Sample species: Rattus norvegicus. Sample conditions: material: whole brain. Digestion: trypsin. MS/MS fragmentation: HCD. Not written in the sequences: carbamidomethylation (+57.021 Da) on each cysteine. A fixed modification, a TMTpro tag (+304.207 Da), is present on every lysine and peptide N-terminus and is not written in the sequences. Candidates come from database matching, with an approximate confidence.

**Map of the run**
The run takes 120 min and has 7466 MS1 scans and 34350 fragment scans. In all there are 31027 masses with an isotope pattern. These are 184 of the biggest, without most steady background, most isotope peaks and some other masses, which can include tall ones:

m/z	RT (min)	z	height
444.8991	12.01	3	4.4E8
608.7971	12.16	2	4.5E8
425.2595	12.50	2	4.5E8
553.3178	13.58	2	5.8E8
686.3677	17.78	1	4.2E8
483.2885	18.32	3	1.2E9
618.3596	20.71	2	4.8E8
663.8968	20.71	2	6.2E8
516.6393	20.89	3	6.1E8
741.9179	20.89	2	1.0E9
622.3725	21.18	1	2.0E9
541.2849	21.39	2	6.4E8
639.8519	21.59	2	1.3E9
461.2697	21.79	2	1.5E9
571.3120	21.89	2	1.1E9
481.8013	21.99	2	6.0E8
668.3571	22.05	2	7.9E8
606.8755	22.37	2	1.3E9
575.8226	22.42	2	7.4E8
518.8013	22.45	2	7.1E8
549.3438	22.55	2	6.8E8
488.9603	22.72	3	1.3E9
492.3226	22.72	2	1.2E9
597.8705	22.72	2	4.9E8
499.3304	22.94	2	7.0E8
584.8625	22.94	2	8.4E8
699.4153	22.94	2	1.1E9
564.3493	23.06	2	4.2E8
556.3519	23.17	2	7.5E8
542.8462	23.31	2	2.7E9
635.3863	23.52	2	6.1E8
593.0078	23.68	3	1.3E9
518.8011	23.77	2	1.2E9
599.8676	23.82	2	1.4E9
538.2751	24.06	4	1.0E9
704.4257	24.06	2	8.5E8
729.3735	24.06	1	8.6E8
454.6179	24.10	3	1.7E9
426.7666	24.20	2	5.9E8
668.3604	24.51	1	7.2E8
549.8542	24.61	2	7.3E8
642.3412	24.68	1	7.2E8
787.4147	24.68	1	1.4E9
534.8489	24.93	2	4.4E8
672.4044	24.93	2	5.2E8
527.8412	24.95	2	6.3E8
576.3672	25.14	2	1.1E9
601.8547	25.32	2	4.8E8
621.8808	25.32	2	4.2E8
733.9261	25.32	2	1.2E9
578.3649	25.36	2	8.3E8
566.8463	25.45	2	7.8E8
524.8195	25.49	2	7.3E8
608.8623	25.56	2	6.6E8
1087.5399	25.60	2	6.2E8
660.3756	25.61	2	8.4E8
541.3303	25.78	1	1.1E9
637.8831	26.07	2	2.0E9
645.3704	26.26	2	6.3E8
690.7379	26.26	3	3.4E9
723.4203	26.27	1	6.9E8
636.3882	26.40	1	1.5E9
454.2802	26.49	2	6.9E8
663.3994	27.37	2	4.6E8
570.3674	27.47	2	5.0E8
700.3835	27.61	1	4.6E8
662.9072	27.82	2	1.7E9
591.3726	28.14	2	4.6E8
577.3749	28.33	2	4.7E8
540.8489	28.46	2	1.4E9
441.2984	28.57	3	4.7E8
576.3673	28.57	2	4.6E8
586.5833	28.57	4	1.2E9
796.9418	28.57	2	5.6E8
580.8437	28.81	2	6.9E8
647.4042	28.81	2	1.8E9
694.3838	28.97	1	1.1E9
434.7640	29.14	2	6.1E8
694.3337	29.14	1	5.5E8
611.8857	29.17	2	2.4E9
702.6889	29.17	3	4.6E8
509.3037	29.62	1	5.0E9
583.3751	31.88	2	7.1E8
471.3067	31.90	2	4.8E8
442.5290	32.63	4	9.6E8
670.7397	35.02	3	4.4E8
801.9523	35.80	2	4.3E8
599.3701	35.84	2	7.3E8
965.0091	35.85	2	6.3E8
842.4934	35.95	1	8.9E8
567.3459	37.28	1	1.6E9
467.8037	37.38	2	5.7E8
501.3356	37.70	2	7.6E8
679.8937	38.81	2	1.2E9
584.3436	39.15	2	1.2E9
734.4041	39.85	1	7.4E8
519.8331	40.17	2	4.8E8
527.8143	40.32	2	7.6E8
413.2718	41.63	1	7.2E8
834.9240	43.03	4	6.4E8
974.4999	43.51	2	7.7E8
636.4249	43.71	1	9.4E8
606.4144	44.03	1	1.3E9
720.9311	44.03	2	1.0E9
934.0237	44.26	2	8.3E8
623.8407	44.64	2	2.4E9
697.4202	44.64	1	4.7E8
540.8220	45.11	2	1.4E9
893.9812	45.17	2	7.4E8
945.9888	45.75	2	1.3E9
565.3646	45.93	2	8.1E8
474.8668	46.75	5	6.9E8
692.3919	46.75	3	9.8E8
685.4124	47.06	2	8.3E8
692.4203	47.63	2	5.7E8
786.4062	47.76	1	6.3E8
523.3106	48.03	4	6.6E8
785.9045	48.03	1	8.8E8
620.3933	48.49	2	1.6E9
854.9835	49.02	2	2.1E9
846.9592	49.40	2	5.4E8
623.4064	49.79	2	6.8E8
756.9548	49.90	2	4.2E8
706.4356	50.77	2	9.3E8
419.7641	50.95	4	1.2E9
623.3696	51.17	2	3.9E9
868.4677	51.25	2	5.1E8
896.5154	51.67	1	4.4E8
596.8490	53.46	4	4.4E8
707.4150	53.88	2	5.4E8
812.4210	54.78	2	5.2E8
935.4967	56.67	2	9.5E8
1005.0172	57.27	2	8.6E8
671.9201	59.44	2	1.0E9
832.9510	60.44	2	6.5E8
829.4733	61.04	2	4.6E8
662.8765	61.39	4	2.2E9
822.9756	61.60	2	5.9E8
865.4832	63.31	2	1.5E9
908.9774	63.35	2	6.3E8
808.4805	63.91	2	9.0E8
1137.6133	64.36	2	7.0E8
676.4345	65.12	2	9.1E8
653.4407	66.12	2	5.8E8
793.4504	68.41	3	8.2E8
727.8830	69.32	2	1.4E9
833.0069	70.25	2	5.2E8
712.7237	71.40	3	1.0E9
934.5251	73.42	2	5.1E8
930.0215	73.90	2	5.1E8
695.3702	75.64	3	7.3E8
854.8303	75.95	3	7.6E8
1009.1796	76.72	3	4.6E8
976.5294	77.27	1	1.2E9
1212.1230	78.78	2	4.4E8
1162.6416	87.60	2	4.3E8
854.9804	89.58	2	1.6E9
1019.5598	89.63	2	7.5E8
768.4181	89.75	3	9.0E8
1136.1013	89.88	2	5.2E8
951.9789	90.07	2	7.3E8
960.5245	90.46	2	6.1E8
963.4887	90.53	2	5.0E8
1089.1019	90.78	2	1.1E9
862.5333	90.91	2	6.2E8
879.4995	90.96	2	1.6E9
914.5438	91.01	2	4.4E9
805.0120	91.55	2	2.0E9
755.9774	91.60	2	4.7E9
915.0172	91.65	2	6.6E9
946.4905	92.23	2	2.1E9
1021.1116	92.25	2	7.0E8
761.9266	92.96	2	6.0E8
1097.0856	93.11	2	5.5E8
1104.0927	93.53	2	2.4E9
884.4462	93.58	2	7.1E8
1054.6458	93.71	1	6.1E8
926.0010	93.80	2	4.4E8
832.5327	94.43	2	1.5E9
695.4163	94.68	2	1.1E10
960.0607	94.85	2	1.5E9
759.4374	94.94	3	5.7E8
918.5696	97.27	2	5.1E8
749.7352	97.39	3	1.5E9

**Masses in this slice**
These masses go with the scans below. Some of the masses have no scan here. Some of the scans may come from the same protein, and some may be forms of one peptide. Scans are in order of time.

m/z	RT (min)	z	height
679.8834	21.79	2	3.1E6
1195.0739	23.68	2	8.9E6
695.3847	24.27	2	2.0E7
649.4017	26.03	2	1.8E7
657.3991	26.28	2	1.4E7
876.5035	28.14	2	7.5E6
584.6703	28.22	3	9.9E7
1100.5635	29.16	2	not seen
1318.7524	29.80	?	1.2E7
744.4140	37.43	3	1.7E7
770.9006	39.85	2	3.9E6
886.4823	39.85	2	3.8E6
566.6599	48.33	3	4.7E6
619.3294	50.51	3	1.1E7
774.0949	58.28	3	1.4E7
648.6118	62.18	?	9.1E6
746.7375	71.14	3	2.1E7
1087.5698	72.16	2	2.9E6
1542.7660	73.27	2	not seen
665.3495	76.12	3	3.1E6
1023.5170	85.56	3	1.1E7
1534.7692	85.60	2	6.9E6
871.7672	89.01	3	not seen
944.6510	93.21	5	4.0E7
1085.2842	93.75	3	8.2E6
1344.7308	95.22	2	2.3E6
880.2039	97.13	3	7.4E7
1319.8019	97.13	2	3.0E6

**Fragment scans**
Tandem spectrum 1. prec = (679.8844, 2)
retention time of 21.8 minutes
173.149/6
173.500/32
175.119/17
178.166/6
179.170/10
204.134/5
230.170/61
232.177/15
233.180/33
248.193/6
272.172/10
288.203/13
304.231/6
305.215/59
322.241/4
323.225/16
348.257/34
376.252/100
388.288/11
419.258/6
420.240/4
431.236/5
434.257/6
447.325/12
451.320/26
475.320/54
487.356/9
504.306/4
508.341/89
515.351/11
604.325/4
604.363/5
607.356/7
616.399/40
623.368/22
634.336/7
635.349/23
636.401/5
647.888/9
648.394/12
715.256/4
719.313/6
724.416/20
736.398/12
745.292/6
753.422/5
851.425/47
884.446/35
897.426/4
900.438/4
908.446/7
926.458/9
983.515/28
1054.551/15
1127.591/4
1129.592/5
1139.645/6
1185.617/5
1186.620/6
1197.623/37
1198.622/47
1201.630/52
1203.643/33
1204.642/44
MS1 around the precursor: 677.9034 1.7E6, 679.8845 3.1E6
ID: AVCTDGK (0.99)
Annotated peaks:
  451.320 y(1)
  508.341 y(2)
  623.368 y(3)
  724.416 y(4)
  884.446 y(5)
  983.515 y(6)
  376.252 b(1)
  475.320 b(2)
  635.349 b(3)
  736.398 b(4)
  851.425 b(5)
  908.446 b(6)
  348.257 a(1)
  447.325 a(2)
  607.356 a(3)
  305.215 tag ion

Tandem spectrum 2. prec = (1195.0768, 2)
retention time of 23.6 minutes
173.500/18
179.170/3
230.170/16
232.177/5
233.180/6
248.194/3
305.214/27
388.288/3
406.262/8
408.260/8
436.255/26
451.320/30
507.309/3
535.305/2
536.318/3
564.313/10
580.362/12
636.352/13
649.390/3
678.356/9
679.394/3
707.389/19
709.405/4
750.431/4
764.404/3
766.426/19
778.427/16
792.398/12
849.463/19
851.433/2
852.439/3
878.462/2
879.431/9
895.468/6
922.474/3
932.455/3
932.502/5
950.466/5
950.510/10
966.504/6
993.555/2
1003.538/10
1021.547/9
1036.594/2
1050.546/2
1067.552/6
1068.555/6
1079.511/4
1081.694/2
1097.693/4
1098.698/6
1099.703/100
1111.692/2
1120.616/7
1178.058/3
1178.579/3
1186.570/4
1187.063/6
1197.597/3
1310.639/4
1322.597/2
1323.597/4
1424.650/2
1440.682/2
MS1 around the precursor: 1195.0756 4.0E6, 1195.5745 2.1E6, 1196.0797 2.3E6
ID: MQNNSAENETAEGEEK (0.99)
Annotated peaks:
  451.320 y(1)
  580.362 y(2)
  709.405 y(3)
  766.426 y(4)
  895.468 y(5)
  966.504 y(6)
  1067.552 y(7)
  1310.639 y(9)
  436.255 b(1)
  564.313 b(2)
  678.356 b(3)
  792.398 b(4)
  879.431 b(5)
  950.466 b(6)
  1079.511 b(7)
  1322.597 b(9)
  1178.579 y(8)-H2O
  932.455 b(6)-H2O
  408.260 a(1)
  536.318 a(2)
  764.404 a(4)
  851.433 a(5)
  922.474 a(6)
  1186.570 precursor-NH3++
  305.214 tag ion
  1068.555 y(7) M+1
  1187.063 precursor-NH3++ M+1
  1323.597 b(9) M+1

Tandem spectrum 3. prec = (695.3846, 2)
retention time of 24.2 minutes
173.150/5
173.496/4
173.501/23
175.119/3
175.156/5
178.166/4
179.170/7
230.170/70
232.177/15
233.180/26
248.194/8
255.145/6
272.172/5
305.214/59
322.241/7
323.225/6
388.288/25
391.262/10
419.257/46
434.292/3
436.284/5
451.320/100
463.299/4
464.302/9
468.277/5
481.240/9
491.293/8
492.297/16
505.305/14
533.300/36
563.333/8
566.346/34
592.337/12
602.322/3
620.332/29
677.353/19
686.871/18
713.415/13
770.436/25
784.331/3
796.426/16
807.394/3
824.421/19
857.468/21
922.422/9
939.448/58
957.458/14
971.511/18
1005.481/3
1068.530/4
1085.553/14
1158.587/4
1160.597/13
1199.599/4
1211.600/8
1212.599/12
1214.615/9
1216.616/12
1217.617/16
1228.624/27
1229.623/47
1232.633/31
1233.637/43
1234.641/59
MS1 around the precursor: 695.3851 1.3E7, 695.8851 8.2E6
ID: NNSGFDK (0.99)
Annotated peaks:
  451.320 y(1)
  566.346 y(2)
  713.415 y(3)
  770.436 y(4)
  857.468 y(5)
  971.511 y(6)
  419.257 b(1)
  533.300 b(2)
  620.332 b(3)
  677.353 b(4)
  824.421 b(5)
  939.448 b(6)
  434.292 y(1)-NH3
  602.322 b(3)-H2O
  807.394 b(5)-NH3
  922.422 b(6)-NH3
  391.262 a(1)
  505.305 a(2)
  592.337 a(3)
  796.426 a(5)
  686.871 precursor-NH3++
  305.214 tag ion

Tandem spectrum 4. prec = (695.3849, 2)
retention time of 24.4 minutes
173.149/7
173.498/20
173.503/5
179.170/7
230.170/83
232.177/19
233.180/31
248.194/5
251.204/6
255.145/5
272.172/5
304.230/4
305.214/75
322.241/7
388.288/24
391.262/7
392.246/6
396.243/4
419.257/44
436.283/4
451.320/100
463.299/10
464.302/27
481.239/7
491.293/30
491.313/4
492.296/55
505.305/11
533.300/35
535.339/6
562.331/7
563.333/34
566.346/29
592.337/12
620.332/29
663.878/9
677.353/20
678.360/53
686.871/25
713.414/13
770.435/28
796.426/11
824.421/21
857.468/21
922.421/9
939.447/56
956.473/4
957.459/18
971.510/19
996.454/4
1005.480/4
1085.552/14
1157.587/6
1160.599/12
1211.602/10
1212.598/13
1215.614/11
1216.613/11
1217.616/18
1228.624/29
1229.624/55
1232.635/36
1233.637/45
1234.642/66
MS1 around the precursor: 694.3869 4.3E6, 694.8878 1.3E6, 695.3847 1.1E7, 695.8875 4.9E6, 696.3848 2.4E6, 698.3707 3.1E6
The same precursor as scan 3 and at about the same time. Shared peaks include that scan's b(5), b(6), y(1), y(2), y(3), y(4), y(5) and y(6).
ID: NNSGFDK (0.99)
Annotated peaks:
  451.320 y(1)
  566.346 y(2)
  713.414 y(3)
  770.435 y(4)
  857.468 y(5)
  971.510 y(6)
  419.257 b(1)
  533.300 b(2)
  620.332 b(3)
  677.353 b(4)
  824.421 b(5)
  939.447 b(6)
  922.421 b(6)-NH3
  391.262 a(1)
  505.305 a(2)
  592.337 a(3)
  796.426 a(5)
  686.871 precursor-NH3++
  305.214 tag ion

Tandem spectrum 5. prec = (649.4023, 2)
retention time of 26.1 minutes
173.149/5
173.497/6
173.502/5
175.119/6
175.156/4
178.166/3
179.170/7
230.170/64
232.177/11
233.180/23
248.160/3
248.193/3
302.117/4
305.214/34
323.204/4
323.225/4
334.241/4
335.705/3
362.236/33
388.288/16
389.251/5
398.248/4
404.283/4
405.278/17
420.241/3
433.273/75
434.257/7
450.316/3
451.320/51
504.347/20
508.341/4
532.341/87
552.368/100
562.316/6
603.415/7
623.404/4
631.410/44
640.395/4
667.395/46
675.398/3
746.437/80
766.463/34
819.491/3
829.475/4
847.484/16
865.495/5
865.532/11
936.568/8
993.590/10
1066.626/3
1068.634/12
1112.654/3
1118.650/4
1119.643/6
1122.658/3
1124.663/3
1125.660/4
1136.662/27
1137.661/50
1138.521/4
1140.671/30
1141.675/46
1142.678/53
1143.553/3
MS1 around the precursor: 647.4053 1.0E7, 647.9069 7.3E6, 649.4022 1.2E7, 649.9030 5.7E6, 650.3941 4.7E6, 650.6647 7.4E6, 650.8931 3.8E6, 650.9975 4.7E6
ID: GAVVDTK (0.99)
Annotated peaks:
  451.320 y(1)
  552.368 y(2)
  667.395 y(3)
  766.463 y(4)
  865.532 y(5)
  936.568 y(6)
  362.236 b(1)
  433.273 b(2)
  532.341 b(3)
  631.410 b(4)
  746.437 b(5)
  847.484 b(6)
  829.475 b(6)-H2O
  334.241 a(1)
  405.278 a(2)
  504.347 a(3)
  603.415 a(4)
  819.491 a(6)
  640.395 precursor-H2O++
  305.214 tag ion

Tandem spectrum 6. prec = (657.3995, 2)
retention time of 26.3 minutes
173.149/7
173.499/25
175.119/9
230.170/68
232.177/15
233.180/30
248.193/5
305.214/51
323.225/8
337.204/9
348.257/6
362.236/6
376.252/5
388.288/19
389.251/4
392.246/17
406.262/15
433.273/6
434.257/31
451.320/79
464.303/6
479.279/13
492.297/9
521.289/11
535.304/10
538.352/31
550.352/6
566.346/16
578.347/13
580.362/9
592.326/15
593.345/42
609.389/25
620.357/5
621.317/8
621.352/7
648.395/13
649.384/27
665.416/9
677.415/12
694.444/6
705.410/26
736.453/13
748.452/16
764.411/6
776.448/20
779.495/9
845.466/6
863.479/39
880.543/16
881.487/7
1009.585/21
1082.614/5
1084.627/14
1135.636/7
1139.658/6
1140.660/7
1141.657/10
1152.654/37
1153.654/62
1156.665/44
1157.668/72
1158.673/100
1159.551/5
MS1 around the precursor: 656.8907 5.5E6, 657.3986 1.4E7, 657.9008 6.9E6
ID: ETGLASK (0.95)
Annotated peaks:
  451.320 y(1)
  538.352 y(2)
  609.389 y(3)
  779.495 y(5)
  880.543 y(6)
  434.257 b(1)
  535.304 b(2)
  592.326 b(3)
  705.410 b(4)
  776.448 b(5)
  863.479 b(6)
  845.466 b(6)-H2O
  406.262 a(1)
  677.415 a(4)
  748.452 a(5)
  648.395 precursor-H2O++
  305.214 tag ion

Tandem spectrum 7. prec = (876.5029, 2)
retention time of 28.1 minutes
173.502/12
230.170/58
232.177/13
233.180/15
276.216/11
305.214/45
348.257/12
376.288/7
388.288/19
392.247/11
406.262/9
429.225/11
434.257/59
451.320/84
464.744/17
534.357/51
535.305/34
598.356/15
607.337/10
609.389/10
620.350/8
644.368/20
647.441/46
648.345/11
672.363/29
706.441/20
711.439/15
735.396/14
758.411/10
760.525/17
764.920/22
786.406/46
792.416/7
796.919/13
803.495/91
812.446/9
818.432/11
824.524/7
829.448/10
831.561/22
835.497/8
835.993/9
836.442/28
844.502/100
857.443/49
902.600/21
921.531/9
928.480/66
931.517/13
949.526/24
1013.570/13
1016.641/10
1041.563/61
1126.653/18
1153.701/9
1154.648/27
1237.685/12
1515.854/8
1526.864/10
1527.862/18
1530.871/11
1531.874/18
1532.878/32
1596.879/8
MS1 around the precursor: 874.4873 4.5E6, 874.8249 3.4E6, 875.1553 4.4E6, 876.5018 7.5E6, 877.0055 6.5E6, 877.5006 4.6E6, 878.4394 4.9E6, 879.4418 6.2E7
ID: ETHNAAIIM[Oxidation]K (0.99)
Annotated peaks:
  451.320 y(1)
  598.356 y(2)
  711.439 y(3)
  824.524 y(4)
  434.257 b(1)
  535.305 b(2)
  672.363 b(3)
  786.406 b(4)
  857.443 b(5)
  429.225 b(5)++
  928.480 b(6)
  464.744 b(6)++
  1041.563 b(7)
  1154.648 b(8)
  534.357 y(2)-CH4SO
  647.441 y(3)-CH4SO
  760.525 y(4)-CH4SO
  831.561 y(5)-CH4SO
  902.600 y(6)-CH4SO
  1016.641 y(7)-CH4SO
  1153.701 y(8)-CH4SO
  1237.685 b(9)-CH4SO
  406.262 a(1)
  644.368 a(3)
  758.411 a(4)
  829.448 a(5)
  1013.570 a(7)
  1126.653 a(8)
  844.502 precursor-CH4SO++
  305.214 tag ion

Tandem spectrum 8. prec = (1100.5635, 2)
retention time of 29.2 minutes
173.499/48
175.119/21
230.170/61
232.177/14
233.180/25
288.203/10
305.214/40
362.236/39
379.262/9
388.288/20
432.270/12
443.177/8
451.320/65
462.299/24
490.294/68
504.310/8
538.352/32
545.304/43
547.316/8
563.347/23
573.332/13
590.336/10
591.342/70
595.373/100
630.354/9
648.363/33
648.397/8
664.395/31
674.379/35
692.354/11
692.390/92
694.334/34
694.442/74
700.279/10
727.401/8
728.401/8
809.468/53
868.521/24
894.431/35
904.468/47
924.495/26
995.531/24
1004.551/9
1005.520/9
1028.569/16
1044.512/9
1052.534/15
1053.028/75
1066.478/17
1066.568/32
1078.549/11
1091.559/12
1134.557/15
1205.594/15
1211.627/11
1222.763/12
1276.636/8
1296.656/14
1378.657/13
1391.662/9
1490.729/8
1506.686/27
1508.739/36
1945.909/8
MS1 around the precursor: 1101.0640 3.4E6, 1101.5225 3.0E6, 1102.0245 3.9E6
ID: GQTTPDTEAADDVGSK (0.99)
Annotated peaks:
  451.320 y(1)
  538.352 y(2)
  595.373 y(3)
  694.442 y(4)
  809.468 y(5)
  924.495 y(6)
  995.531 y(7)
  1066.568 y(8)
  1296.656 y(10)
  1508.739 y(12)
  362.236 b(1)
  490.294 b(2)
  591.342 b(3)
  692.390 b(4)
  904.468 b(6)
  1005.520 b(7)
  1134.557 b(8)
  1205.594 b(9)
  1276.636 b(10)
  1391.662 b(11)
  1506.686 b(12)
  1490.729 y(12)-H2O
  573.332 b(3)-H2O
  674.379 b(4)-H2O
  462.299 a(2)
  563.347 a(3)
  664.395 a(4)
  1091.559 precursor-H2O++
  443.177 int. PDTE
  305.214 tag ion

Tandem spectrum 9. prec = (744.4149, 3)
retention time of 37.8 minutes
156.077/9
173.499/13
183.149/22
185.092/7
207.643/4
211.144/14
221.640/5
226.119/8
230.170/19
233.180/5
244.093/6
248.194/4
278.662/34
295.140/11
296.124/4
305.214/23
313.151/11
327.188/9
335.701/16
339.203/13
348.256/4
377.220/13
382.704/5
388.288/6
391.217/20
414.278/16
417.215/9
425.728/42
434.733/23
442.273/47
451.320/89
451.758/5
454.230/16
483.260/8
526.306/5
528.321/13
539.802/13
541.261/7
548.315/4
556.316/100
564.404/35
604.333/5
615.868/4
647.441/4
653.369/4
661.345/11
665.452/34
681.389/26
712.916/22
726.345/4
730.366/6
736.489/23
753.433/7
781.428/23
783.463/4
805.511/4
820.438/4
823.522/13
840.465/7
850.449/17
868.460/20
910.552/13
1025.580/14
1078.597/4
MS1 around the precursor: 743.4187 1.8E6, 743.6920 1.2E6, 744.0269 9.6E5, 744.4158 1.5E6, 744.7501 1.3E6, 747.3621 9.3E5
ID: HNPQSPLQDSSATLK (0.99)
Annotated peaks:
  451.320 y(1)
  564.404 y(2)
  665.452 y(3)
  736.489 y(4)
  823.522 y(5)
  910.552 y(6)
  1025.580 y(7)
  442.273 b(1)
  221.640 b(1)++
  556.316 b(2)
  278.662 b(2)++
  653.369 b(3)
  327.188 b(3)++
  781.428 b(4)
  391.217 b(4)++
  868.460 b(5)
  434.733 b(5)++
  483.260 b(6)++
  1078.597 b(7)
  539.802 b(7)++
  661.345 b(9)++
  647.441 y(3)-H2O
  805.511 y(5)-H2O
  382.704 b(4)-NH3++
  850.449 b(5)-H2O
  425.728 b(5)-H2O++
  414.278 a(1)
  528.321 a(2)
  753.433 a(4)
  840.465 a(5)
  183.149 int. PL-CO
  185.092 int. SP
  211.144 int. PL
  226.119 int. PQ
  244.093 int. QD
  295.140 int. PQS-H2O
  313.151 int. PQS
  339.203 int. PLQ
  454.230 int. PLQD
  541.261 int. PLQDS
  305.214 tag ion

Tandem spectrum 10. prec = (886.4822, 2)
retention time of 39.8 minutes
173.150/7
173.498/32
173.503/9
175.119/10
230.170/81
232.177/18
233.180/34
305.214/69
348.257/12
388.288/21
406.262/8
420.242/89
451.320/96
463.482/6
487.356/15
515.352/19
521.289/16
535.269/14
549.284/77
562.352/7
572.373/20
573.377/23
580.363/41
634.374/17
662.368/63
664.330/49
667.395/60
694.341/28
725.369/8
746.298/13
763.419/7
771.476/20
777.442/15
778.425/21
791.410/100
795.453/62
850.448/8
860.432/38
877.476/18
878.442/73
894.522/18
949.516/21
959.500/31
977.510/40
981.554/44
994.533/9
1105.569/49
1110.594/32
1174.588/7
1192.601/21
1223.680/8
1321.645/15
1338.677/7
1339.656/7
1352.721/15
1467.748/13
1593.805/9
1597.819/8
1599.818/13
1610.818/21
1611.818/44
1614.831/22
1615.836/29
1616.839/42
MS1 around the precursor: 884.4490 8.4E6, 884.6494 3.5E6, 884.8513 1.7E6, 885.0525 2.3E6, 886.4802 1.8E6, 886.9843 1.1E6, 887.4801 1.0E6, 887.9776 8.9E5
ID: DELESVQSEK (0.99)
Annotated peaks:
  451.320 y(1)
  580.363 y(2)
  667.395 y(3)
  795.453 y(4)
  894.522 y(5)
  981.554 y(6)
  1110.594 y(7)
  1223.680 y(8)
  1352.721 y(9)
  420.242 b(1)
  549.284 b(2)
  662.368 b(3)
  791.410 b(4)
  878.442 b(5)
  977.510 b(6)
  1105.569 b(7)
  1192.601 b(8)
  1321.645 b(9)
  562.352 y(2)-H2O
  777.442 y(4)-H2O
  778.425 y(4)-NH3
  860.432 b(5)-H2O
  959.500 b(6)-H2O
  1174.588 b(8)-H2O
  521.289 a(2)
  634.374 a(3)
  763.419 a(4)
  850.448 a(5)
  949.516 a(6)
  877.476 precursor-H2O++
  305.214 tag ion

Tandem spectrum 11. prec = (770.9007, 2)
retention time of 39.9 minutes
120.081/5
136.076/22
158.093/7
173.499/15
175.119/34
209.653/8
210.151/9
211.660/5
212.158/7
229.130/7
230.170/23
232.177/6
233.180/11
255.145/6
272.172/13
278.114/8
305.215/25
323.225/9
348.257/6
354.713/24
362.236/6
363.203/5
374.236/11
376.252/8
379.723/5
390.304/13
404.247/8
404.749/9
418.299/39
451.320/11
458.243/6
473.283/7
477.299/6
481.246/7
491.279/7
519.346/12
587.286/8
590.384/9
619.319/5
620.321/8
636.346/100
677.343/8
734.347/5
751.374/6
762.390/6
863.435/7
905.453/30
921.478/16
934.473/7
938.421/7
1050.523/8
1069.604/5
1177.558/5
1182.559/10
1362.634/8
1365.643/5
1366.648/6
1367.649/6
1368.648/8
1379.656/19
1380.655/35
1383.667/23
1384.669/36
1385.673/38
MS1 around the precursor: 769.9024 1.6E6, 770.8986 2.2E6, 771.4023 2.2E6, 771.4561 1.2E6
ID: GEEGLDYGGLAR (0.85); GEEGLDYGGIAR (0.15)
Mass alone cannot separate the I and L versions.
Annotated peaks for the first candidate:
  175.119 y(1)
  473.283 y(5)
  636.346 y(6)
  751.374 y(7)
  921.478 y(9)
  1050.523 y(10)
  362.236 b(1)
  491.279 b(2)
  620.321 b(3)
  677.343 b(4)
  905.453 b(6)
  1182.559 b(9)
  158.093 y(1)-NH3
  229.130 y(2)-NH3
  619.319 y(6)-NH3
  734.347 y(7)-NH3
  762.390 precursor-NH3++
  278.114 int. YGG
  136.076 immonium Y
  305.215 tag ion

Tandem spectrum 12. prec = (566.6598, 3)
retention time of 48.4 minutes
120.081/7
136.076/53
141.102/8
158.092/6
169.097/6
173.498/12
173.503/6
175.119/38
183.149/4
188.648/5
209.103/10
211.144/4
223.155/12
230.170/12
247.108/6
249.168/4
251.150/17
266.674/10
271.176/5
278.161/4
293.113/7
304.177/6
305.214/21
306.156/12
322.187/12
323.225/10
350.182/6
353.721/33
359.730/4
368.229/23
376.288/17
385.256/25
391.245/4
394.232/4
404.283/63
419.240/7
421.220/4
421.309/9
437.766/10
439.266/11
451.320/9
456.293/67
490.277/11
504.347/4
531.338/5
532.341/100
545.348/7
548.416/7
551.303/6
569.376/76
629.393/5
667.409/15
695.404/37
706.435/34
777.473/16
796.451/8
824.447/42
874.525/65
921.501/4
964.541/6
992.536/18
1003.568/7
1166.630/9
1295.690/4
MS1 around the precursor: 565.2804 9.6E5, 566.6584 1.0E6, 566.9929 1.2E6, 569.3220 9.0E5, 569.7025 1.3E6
ID: VQYEPAHLAPLR (0.99)
Annotated peaks:
  175.119 y(1)
  385.256 y(3)
  456.293 y(4)
  569.376 y(5)
  706.435 y(6)
  353.721 y(6)++
  777.473 y(7)
  874.525 y(8)
  437.766 y(8)++
  1003.568 y(9)
  1166.630 y(10)
  404.283 b(1)
  532.341 b(2)
  695.404 b(3)
  824.447 b(4)
  921.501 b(5)
  992.536 b(6)
  158.092 y(1)-NH3
  271.176 y(2)-NH3
  368.229 y(3)-NH3
  439.266 y(4)-NH3
  376.288 a(1)
  504.347 a(2)
  667.409 a(3)
  796.451 a(4)
  964.541 a(6)
  141.102 int. PA-CO
  169.097 int. PA
  183.149 int. PL-CO
  209.103 int. AH
  211.144 int. PL
  223.155 int. HL-CO
  251.150 int. HL
  293.113 int. YE
  306.156 int. PAH
  322.187 int. AHL
  419.240 int. PAHL
  490.277 int. PAHLA
  136.076 immonium Y
  305.214 tag ion

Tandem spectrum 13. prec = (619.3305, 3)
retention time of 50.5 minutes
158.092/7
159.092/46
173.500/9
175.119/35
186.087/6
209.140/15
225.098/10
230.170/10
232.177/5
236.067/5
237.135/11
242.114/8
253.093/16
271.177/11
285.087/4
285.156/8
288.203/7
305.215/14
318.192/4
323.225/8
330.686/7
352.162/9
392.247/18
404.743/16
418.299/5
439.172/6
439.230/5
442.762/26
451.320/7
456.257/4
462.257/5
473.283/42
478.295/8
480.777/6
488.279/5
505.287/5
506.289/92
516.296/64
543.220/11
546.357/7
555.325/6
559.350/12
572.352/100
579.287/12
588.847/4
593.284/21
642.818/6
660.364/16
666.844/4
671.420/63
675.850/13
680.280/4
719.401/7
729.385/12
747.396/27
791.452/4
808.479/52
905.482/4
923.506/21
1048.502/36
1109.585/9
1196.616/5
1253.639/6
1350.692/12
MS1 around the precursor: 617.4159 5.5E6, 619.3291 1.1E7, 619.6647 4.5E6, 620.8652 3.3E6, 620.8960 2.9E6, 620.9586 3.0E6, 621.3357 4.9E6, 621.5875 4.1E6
ID: SNPGSWDHVVGQIR (0.99)
Annotated peaks:
  175.119 y(1)
  288.203 y(2)
  473.283 y(4)
  572.352 y(5)
  671.420 y(6)
  808.479 y(7)
  404.743 y(7)++
  923.506 y(8)
  462.257 y(8)++
  1109.585 y(9)
  1196.616 y(10)
  1253.639 y(11)
  1350.692 y(12)
  675.850 y(12)++
  392.247 b(1)
  506.289 b(2)
  660.364 b(4)
  747.396 b(5)
  1048.502 b(7)
  593.284 b(8)++
  642.818 b(9)++
  158.092 y(1)-NH3
  271.177 y(2)-NH3
  456.257 y(4)-NH3
  555.325 y(5)-NH3
  791.452 y(7)-NH3
  666.844 y(12)-H2O++
  488.279 b(2)-H2O
  729.385 b(5)-H2O
  478.295 a(2)
  719.401 a(5)
  186.087 int. GQ
  209.140 int. HV-CO
  225.098 int. DH-CO
  237.135 int. HV
  242.114 int. PGS
  253.093 int. DH
  285.156 int. VGQ
  352.162 int. DHV
  439.172 int. WDH
  543.220 int. PGSWD
  680.280 int. PGSWDH
  159.092 immonium W
  305.215 tag ion

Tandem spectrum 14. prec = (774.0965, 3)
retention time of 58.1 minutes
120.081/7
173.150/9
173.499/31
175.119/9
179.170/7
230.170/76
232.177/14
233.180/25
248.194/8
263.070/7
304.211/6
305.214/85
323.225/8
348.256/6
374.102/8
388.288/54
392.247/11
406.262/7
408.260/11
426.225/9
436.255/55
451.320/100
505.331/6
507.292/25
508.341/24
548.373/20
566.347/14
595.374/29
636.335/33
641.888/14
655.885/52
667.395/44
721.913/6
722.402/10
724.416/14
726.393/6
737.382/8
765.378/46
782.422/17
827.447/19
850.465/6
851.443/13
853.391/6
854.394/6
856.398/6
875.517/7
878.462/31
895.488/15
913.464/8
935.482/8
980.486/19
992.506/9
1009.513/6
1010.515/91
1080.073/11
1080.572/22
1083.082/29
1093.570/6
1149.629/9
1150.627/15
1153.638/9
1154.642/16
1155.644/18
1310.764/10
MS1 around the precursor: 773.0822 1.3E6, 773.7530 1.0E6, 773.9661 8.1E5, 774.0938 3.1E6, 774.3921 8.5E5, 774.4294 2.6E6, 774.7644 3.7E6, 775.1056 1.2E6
ID: MAEELKPMDTDK (0.99)
Annotated peaks:
  451.320 y(1)
  566.347 y(2)
  667.395 y(3)
  782.422 y(4)
  913.464 y(5)
  1010.515 y(6)
  721.913 y(7)++
  436.255 b(1)
  507.292 b(2)
  636.335 b(3)
  765.378 b(4)
  878.462 b(5)
  1310.764 b(6)
  655.885 b(6)++
  827.447 b(9)++
  935.482 b(11)++
  992.506 y(6)-H2O
  408.260 a(1)
  737.382 a(4)
  850.465 a(5)
  305.214 tag ion

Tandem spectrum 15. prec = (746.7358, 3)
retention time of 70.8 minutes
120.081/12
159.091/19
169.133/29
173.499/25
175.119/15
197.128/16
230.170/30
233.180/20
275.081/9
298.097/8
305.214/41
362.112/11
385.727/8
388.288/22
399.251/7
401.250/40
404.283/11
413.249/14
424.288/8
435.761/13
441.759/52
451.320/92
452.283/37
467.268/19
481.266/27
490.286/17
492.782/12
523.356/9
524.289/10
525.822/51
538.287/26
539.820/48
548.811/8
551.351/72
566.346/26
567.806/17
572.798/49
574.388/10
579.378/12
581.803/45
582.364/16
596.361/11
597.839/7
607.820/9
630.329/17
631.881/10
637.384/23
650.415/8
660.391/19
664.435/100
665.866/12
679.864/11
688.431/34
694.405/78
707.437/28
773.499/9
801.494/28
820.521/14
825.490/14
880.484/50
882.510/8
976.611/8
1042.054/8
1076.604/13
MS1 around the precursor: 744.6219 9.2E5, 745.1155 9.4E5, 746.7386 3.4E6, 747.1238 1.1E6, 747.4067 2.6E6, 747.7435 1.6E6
ID: FVIHCNSPVWGADK (0.99)
Annotated peaks:
  451.320 y(1)
  566.346 y(2)
  637.384 y(3)
  694.405 y(4)
  880.484 y(5)
  1076.604 y(7)
  452.283 b(1)
  551.351 b(2)
  664.435 b(3)
  801.494 b(4)
  401.250 b(4)++
  481.266 b(5)++
  538.287 b(6)++
  581.803 b(7)++
  630.329 b(8)++
  679.864 b(9)++
  572.798 b(7)-H2O++
  424.288 a(1)
  523.356 a(2)
  773.499 a(4)
  169.133 int. PV-CO
  197.128 int. PV
  275.081 int. CN
  298.097 int. HC
  362.112 int. CNS
  120.081 immonium F
  159.091 immonium W
  305.214 tag ion

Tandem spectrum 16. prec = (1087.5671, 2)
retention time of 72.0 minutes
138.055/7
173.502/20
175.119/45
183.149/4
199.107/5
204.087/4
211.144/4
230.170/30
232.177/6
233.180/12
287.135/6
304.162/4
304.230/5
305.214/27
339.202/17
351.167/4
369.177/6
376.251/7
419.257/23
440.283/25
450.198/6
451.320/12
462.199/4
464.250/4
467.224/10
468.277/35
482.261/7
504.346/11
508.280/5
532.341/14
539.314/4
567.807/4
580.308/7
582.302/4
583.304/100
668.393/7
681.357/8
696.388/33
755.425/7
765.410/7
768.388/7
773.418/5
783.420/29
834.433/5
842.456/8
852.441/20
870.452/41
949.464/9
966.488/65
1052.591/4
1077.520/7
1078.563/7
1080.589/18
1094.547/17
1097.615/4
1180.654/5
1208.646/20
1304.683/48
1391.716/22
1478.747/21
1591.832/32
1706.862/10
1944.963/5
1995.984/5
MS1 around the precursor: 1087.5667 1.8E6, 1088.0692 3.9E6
ID: YDLSSPIQPTSTLYER (0.99)
Annotated peaks:
  175.119 y(1)
  304.162 y(2)
  467.224 y(3)
  580.308 y(4)
  681.357 y(5)
  768.388 y(6)
  966.488 y(8)
  1094.547 y(9)
  1304.683 y(11)
  1391.716 y(12)
  1478.747 y(13)
  1591.832 y(14)
  1706.862 y(15)
  468.277 b(1)
  583.304 b(2)
  696.388 b(3)
  783.420 b(4)
  870.452 b(5)
  1080.589 b(7)
  1208.646 b(8)
  287.135 y(2)-NH3
  450.198 y(3)-NH3
  949.464 y(8)-NH3
  1077.520 y(9)-NH3
  765.410 b(4)-H2O
  852.441 b(5)-H2O
  440.283 a(1)
  668.393 a(3)
  755.425 a(4)
  842.456 a(5)
  1052.591 a(7)
  1180.654 a(8)
  1078.563 precursor-H2O++
  183.149 int. PI-CO
  199.107 int. PT
  211.144 int. PI
  339.202 int. PIQ
  305.214 tag ion

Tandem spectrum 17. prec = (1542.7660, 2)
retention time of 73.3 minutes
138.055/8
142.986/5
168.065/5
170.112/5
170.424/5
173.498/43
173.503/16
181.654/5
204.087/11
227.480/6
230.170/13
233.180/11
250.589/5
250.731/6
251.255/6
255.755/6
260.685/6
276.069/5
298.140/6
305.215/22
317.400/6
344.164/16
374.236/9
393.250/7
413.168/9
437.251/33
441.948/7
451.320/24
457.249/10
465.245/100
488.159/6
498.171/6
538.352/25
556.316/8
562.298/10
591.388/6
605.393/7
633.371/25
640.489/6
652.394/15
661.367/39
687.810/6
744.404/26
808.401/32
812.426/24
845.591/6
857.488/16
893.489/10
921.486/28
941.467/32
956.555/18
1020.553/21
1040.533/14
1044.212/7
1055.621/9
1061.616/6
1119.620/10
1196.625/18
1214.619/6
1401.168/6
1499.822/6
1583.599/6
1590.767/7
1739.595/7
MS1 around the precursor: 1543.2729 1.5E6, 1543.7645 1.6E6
ID: CPVM[Oxidation]LVVGDNAPAEDGVVECNSK (0.99)
Annotated peaks:
  451.320 y(1)
  538.352 y(2)
  652.394 y(3)
  812.426 y(4)
  941.467 y(5)
  1040.533 y(6)
  1196.625 y(8)
  465.245 b(1)
  562.298 b(2)
  661.367 b(3)
  808.401 b(4)
  921.486 b(5)
  1020.553 b(6)
  1119.620 b(7)
  1590.767 y(12)-H2O
  744.404 b(4)-CH4SO
  857.488 b(5)-CH4SO
  956.555 b(6)-CH4SO
  1055.621 b(7)-CH4SO
  437.251 a(1)
  633.371 a(3)
  893.489 a(5)
  298.140 int. PAE
  344.164 int. PVM[Oxidation]
  413.168 int. PAED
  457.249 int. PVM[Oxidation]L
  556.316 int. PVM[Oxidation]LV
  305.215 tag ion

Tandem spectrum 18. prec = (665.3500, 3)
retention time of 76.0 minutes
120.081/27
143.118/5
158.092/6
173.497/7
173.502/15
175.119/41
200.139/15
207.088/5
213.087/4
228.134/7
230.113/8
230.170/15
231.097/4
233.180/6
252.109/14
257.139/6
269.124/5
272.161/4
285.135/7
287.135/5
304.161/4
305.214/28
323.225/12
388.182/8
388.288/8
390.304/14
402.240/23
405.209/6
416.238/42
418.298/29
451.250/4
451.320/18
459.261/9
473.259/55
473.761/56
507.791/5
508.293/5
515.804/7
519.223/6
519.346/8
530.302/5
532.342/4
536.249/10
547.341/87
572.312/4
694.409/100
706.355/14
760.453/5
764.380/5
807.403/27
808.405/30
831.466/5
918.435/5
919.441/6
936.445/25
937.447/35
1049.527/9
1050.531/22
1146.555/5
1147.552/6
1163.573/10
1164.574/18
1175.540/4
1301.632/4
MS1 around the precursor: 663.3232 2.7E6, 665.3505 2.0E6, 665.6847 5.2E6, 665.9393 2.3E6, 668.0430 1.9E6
ID: LEFHNIETGIMTER (0.99)
Annotated peaks:
  175.119 y(1)
  304.161 y(2)
  405.209 y(3)
  536.249 y(4)
  706.355 y(6)
  807.403 y(7)
  936.445 y(8)
  1049.527 y(9)
  1163.573 y(10)
  418.298 b(1)
  547.341 b(2)
  694.409 b(3)
  831.466 b(4)
  416.238 b(4)++
  473.259 b(5)++
  158.092 y(1)-NH3
  287.135 y(2)-NH3
  388.182 y(3)-NH3
  519.223 y(4)-NH3
  918.435 y(8)-H2O
  1146.555 y(10)-NH3
  390.304 a(1)
  519.346 a(2)
  200.139 int. NI-CO
  213.087 int. ET-H2O
  228.134 int. NI
  231.097 int. ET
  252.109 int. HN
  257.139 int. FH-CO
  272.161 int. TGI
  285.135 int. FH
  120.081 immonium F
  305.214 tag ion
  473.761 b(5)++ M+1
  1147.552 y(10)-NH3 M+1

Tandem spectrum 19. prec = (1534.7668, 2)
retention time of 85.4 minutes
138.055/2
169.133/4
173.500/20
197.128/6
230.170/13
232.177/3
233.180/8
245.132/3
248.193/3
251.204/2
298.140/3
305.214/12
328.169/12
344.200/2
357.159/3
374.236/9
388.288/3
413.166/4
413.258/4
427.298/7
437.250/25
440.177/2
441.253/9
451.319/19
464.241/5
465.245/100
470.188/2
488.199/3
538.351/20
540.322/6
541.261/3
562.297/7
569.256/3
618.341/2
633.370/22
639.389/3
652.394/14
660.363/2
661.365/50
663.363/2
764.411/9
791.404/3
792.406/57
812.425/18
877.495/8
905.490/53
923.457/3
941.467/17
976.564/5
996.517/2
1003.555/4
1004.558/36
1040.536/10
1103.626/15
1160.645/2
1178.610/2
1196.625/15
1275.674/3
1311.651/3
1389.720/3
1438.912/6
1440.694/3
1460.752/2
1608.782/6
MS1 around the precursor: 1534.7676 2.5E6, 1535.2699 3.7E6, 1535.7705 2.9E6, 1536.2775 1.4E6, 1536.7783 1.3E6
Against scan 17, the neutral mass is about 16.00 Da lighter. Shared peaks include scan 17's b(3), y(1), y(2), y(3), y(4), y(5), y(6) and y(8). Moved by the same mass: scan 17's b(4) to 792.406, b(5) to 905.490, b(6) to 1004.558, b(7) to 1103.626.
ID: CPVMLVVGDNAPAEDGVVECNSK (0.99)
Annotated peaks:
  451.319 y(1)
  538.351 y(2)
  652.394 y(3)
  812.425 y(4)
  941.467 y(5)
  1040.536 y(6)
  1196.625 y(8)
  1311.651 y(9)
  1440.694 y(10)
  1608.782 y(12)
  465.245 b(1)
  562.297 b(2)
  661.365 b(3)
  792.406 b(4)
  905.490 b(5)
  1004.558 b(6)
  1103.626 b(7)
  1160.645 b(8)
  1275.674 b(9)
  1389.720 b(10)
  1460.752 b(11)
  923.457 y(5)-H2O
  1178.610 y(8)-H2O
  437.250 a(1)
  633.370 a(3)
  764.411 a(4)
  877.495 a(5)
  976.564 a(6)
  169.133 int. PV-CO
  197.128 int. PV
  245.132 int. ML
  298.140 int. PAE
  328.169 int. PVM
  344.200 int. VML
  413.166 int. PAED
  441.253 int. PVML
  470.188 int. PAEDG
  540.322 int. PVMLV
  569.256 int. PAEDGV
  639.389 int. PVMLVV
  305.214 tag ion

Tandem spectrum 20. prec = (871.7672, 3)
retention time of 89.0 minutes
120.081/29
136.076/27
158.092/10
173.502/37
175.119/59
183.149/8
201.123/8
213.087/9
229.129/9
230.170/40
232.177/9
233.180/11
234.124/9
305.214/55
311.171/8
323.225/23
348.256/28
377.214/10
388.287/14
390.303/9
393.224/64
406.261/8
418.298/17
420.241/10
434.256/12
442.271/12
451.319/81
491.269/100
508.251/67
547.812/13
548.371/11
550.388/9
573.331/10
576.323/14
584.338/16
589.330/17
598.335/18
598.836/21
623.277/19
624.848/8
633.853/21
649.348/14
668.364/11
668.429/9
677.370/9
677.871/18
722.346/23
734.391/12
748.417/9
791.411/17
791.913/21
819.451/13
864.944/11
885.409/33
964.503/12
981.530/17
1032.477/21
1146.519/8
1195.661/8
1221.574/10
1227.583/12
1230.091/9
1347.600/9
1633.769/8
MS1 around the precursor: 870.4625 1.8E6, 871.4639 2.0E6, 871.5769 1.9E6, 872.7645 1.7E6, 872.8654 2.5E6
ID: REYLDLTASNNFYVDDFAR (0.99)
Annotated peaks:
  175.119 y(1)
  393.224 y(3)
  508.251 y(4)
  623.277 y(5)
  722.346 y(6)
  885.409 y(7)
  1032.477 y(8)
  1146.519 y(9)
  1347.600 y(11)
  377.214 b(3)++
  981.530 b(5)
  491.269 b(5)++
  547.812 b(6)++
  1195.661 b(7)
  598.335 b(7)++
  633.853 b(8)++
  677.370 b(9)++
  734.391 b(10)++
  791.411 b(11)++
  864.944 b(12)++
  158.092 y(1)-NH3
  229.129 y(2)-NH3
  573.331 b(2)-NH3
  964.503 b(5)-NH3
  589.330 b(7)-H2O++
  624.848 b(8)-H2O++
  668.364 b(9)-H2O++
  120.081 immonium F
  136.076 immonium Y
  305.214 tag ion
  598.836 b(7)++ M+1
  791.913 b(11)++ M+1

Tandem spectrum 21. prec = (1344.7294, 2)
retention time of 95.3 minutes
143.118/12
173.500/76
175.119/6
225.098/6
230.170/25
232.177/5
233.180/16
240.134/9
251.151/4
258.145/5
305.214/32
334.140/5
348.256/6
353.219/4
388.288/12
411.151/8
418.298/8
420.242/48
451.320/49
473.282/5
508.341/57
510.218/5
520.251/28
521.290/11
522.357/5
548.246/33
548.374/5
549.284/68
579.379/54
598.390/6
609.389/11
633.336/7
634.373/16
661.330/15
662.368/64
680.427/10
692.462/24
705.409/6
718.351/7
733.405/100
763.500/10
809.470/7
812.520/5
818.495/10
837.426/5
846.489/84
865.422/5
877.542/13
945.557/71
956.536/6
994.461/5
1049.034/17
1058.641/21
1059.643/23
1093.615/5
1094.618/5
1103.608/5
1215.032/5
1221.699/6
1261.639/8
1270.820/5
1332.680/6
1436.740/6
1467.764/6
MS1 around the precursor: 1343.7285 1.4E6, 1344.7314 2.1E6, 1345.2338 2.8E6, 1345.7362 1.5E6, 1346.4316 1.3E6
ID: DEIALVLYGTESTDNALAGK (0.99)
Annotated peaks:
  451.320 y(1)
  508.341 y(2)
  579.379 y(3)
  692.462 y(4)
  763.500 y(5)
  877.542 y(6)
  1093.615 y(8)
  1467.764 y(12)
  420.242 b(1)
  549.284 b(2)
  662.368 b(3)
  733.405 b(4)
  846.489 b(5)
  945.557 b(6)
  1058.641 b(7)
  1221.699 b(8)
  521.290 a(2)
  634.373 a(3)
  705.409 a(4)
  818.495 a(5)
  305.214 tag ion
  1059.643 b(7) M+1
  1094.618 y(8) M+1

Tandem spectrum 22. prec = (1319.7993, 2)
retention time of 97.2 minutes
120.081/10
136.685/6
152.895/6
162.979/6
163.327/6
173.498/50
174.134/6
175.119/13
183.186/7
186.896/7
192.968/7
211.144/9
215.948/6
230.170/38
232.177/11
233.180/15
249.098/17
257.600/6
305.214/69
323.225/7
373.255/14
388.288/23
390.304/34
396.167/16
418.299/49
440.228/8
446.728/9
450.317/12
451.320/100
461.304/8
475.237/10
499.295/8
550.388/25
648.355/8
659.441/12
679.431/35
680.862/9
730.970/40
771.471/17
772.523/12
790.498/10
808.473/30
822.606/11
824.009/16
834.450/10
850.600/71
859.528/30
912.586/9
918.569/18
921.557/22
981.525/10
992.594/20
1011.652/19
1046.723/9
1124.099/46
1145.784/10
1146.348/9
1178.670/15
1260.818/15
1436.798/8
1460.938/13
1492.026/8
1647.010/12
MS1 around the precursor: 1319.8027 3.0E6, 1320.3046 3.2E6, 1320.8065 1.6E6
ID: IKPVVDSLWALEEVK (0.99)
Annotated peaks:
  451.320 y(1)
  550.388 y(2)
  679.431 y(3)
  808.473 y(4)
  921.557 y(5)
  992.594 y(6)
  1178.670 y(7)
  418.299 b(1)
  850.600 b(2)
  1046.723 b(4)
  1145.784 b(5)
  1260.818 b(6)
  1460.938 b(8)
  730.970 b(8)++
  1647.010 b(9)
  824.009 b(9)++
  859.528 b(10)++
  390.304 a(1)
  822.606 a(2)
  305.214 tag ion

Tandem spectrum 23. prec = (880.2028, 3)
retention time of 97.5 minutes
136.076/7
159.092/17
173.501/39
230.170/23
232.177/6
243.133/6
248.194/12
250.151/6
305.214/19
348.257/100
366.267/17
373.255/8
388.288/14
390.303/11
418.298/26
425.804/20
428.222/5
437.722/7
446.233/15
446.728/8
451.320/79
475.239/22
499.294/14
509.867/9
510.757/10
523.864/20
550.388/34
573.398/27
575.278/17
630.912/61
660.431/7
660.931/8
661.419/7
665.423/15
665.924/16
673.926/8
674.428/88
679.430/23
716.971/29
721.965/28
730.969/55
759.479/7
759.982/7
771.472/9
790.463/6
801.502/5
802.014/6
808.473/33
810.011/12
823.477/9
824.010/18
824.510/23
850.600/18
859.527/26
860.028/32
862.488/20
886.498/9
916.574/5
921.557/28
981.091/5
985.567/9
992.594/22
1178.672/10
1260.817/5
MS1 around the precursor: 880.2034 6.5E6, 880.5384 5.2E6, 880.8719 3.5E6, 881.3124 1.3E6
The same neutral mass as scan 22, in a different charge state and at about the same time. The peaks in common include that scan's b(10)++, y(1), y(2), y(3), y(4), y(5), y(6) and y(7).
ID: IKPVVDSLWALEEVK (0.99)
Annotated peaks:
  451.320 y(1)
  550.388 y(2)
  679.430 y(3)
  808.473 y(4)
  921.557 y(5)
  992.594 y(6)
  1178.672 y(7)
  418.298 b(1)
  850.600 b(2)
  425.804 b(2)++
  523.864 b(4)++
  573.398 b(5)++
  1260.817 b(6)
  630.912 b(6)++
  674.428 b(7)++
  730.969 b(8)++
  824.010 b(9)++
  859.527 b(10)++
  661.419 y(3)-H2O
  790.463 y(4)-H2O
  886.498 y(13)-NH3++
  665.423 b(7)-H2O++
  721.965 b(8)-H2O++
  390.303 a(1)
  243.133 int. LE
  159.092 immonium W
  305.214 tag ion
  665.924 b(7)-H2O++ M+1
  824.510 b(9)++ M+1
  860.028 b(10)++ M+1

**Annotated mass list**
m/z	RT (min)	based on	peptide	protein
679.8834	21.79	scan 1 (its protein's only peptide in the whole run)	AVCTDGK	Coq10a (rests on one peptide)
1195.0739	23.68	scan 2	MQNNSAENETAEGEEK	Cald1
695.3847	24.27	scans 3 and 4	NNSGFDK	Wwp1
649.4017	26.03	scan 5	GAVVDTK	Lamb2
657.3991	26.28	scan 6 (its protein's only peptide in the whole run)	ETGLASK	Tiam1 (rests on one peptide)
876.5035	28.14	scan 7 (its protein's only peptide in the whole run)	ETHNAAIIM[Oxidation]K	Gmfb (rests on one peptide)
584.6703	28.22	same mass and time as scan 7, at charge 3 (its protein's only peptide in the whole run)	ETHNAAIIM[Oxidation]K	Gmfb (rests on one peptide)
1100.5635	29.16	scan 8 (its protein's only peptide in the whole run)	GQTTPDTEAADDVGSK	Drp2 (rests on one peptide)
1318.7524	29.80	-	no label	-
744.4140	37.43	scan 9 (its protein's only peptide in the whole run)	HNPQSPLQDSSATLK	Hdac6 (rests on one peptide)
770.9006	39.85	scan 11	GEEGLDYGGLAR	Wwp1
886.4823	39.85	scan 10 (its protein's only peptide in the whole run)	DELESVQSEK	Gcc2 (rests on one peptide)
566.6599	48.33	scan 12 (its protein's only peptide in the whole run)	VQYEPAHLAPLR	Zbtb18 (rests on one peptide)
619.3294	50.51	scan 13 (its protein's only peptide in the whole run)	SNPGSWDHVVGQIR	Syt7 (or a close relative) (rests on one peptide)
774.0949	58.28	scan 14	MAEELKPMDTDK	Oga
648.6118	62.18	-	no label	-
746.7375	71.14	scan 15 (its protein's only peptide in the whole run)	FVIHCNSPVWGADK	Macroh2a1 (rests on one peptide)
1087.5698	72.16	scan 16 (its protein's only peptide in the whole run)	YDLSSPIQPTSTLYER	Tmem214 (rests on one peptide)
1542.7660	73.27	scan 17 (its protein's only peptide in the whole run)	CPVM[Oxidation]LVVGDNAPAEDGVVECNSK	Ndrg4 (rests on one peptide)
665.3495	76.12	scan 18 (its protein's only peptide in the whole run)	LEFHNIETGIMTER	Nrxn2 (rests on one peptide)
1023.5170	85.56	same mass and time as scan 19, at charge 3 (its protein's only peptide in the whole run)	CPVMLVVGDNAPAEDGVVECNSK	Ndrg4 (rests on one peptide)
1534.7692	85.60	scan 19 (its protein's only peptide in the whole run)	CPVMLVVGDNAPAEDGVVECNSK	Ndrg4 (rests on one peptide)
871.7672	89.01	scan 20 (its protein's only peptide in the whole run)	REYLDLTASNNFYVDDFAR	Uggt1 (rests on one peptide)
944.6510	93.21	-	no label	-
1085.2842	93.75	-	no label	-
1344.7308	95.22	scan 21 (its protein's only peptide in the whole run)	DEIALVLYGTESTDNALAGK	Xrcc5 (rests on one peptide)
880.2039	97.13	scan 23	IKPVVDSLWALEEVK	Vat1l
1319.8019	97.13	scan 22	IKPVVDSLWALEEVK	Vat1l

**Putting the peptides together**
- Scans 3, 4 and 11: 2 peptides of NEDD4-like E3 ubiquitin-protein ligase WWP1 (Wwp1, F7FIK1). These scans cover residues 368-374 and 648-659 of its 968 residues.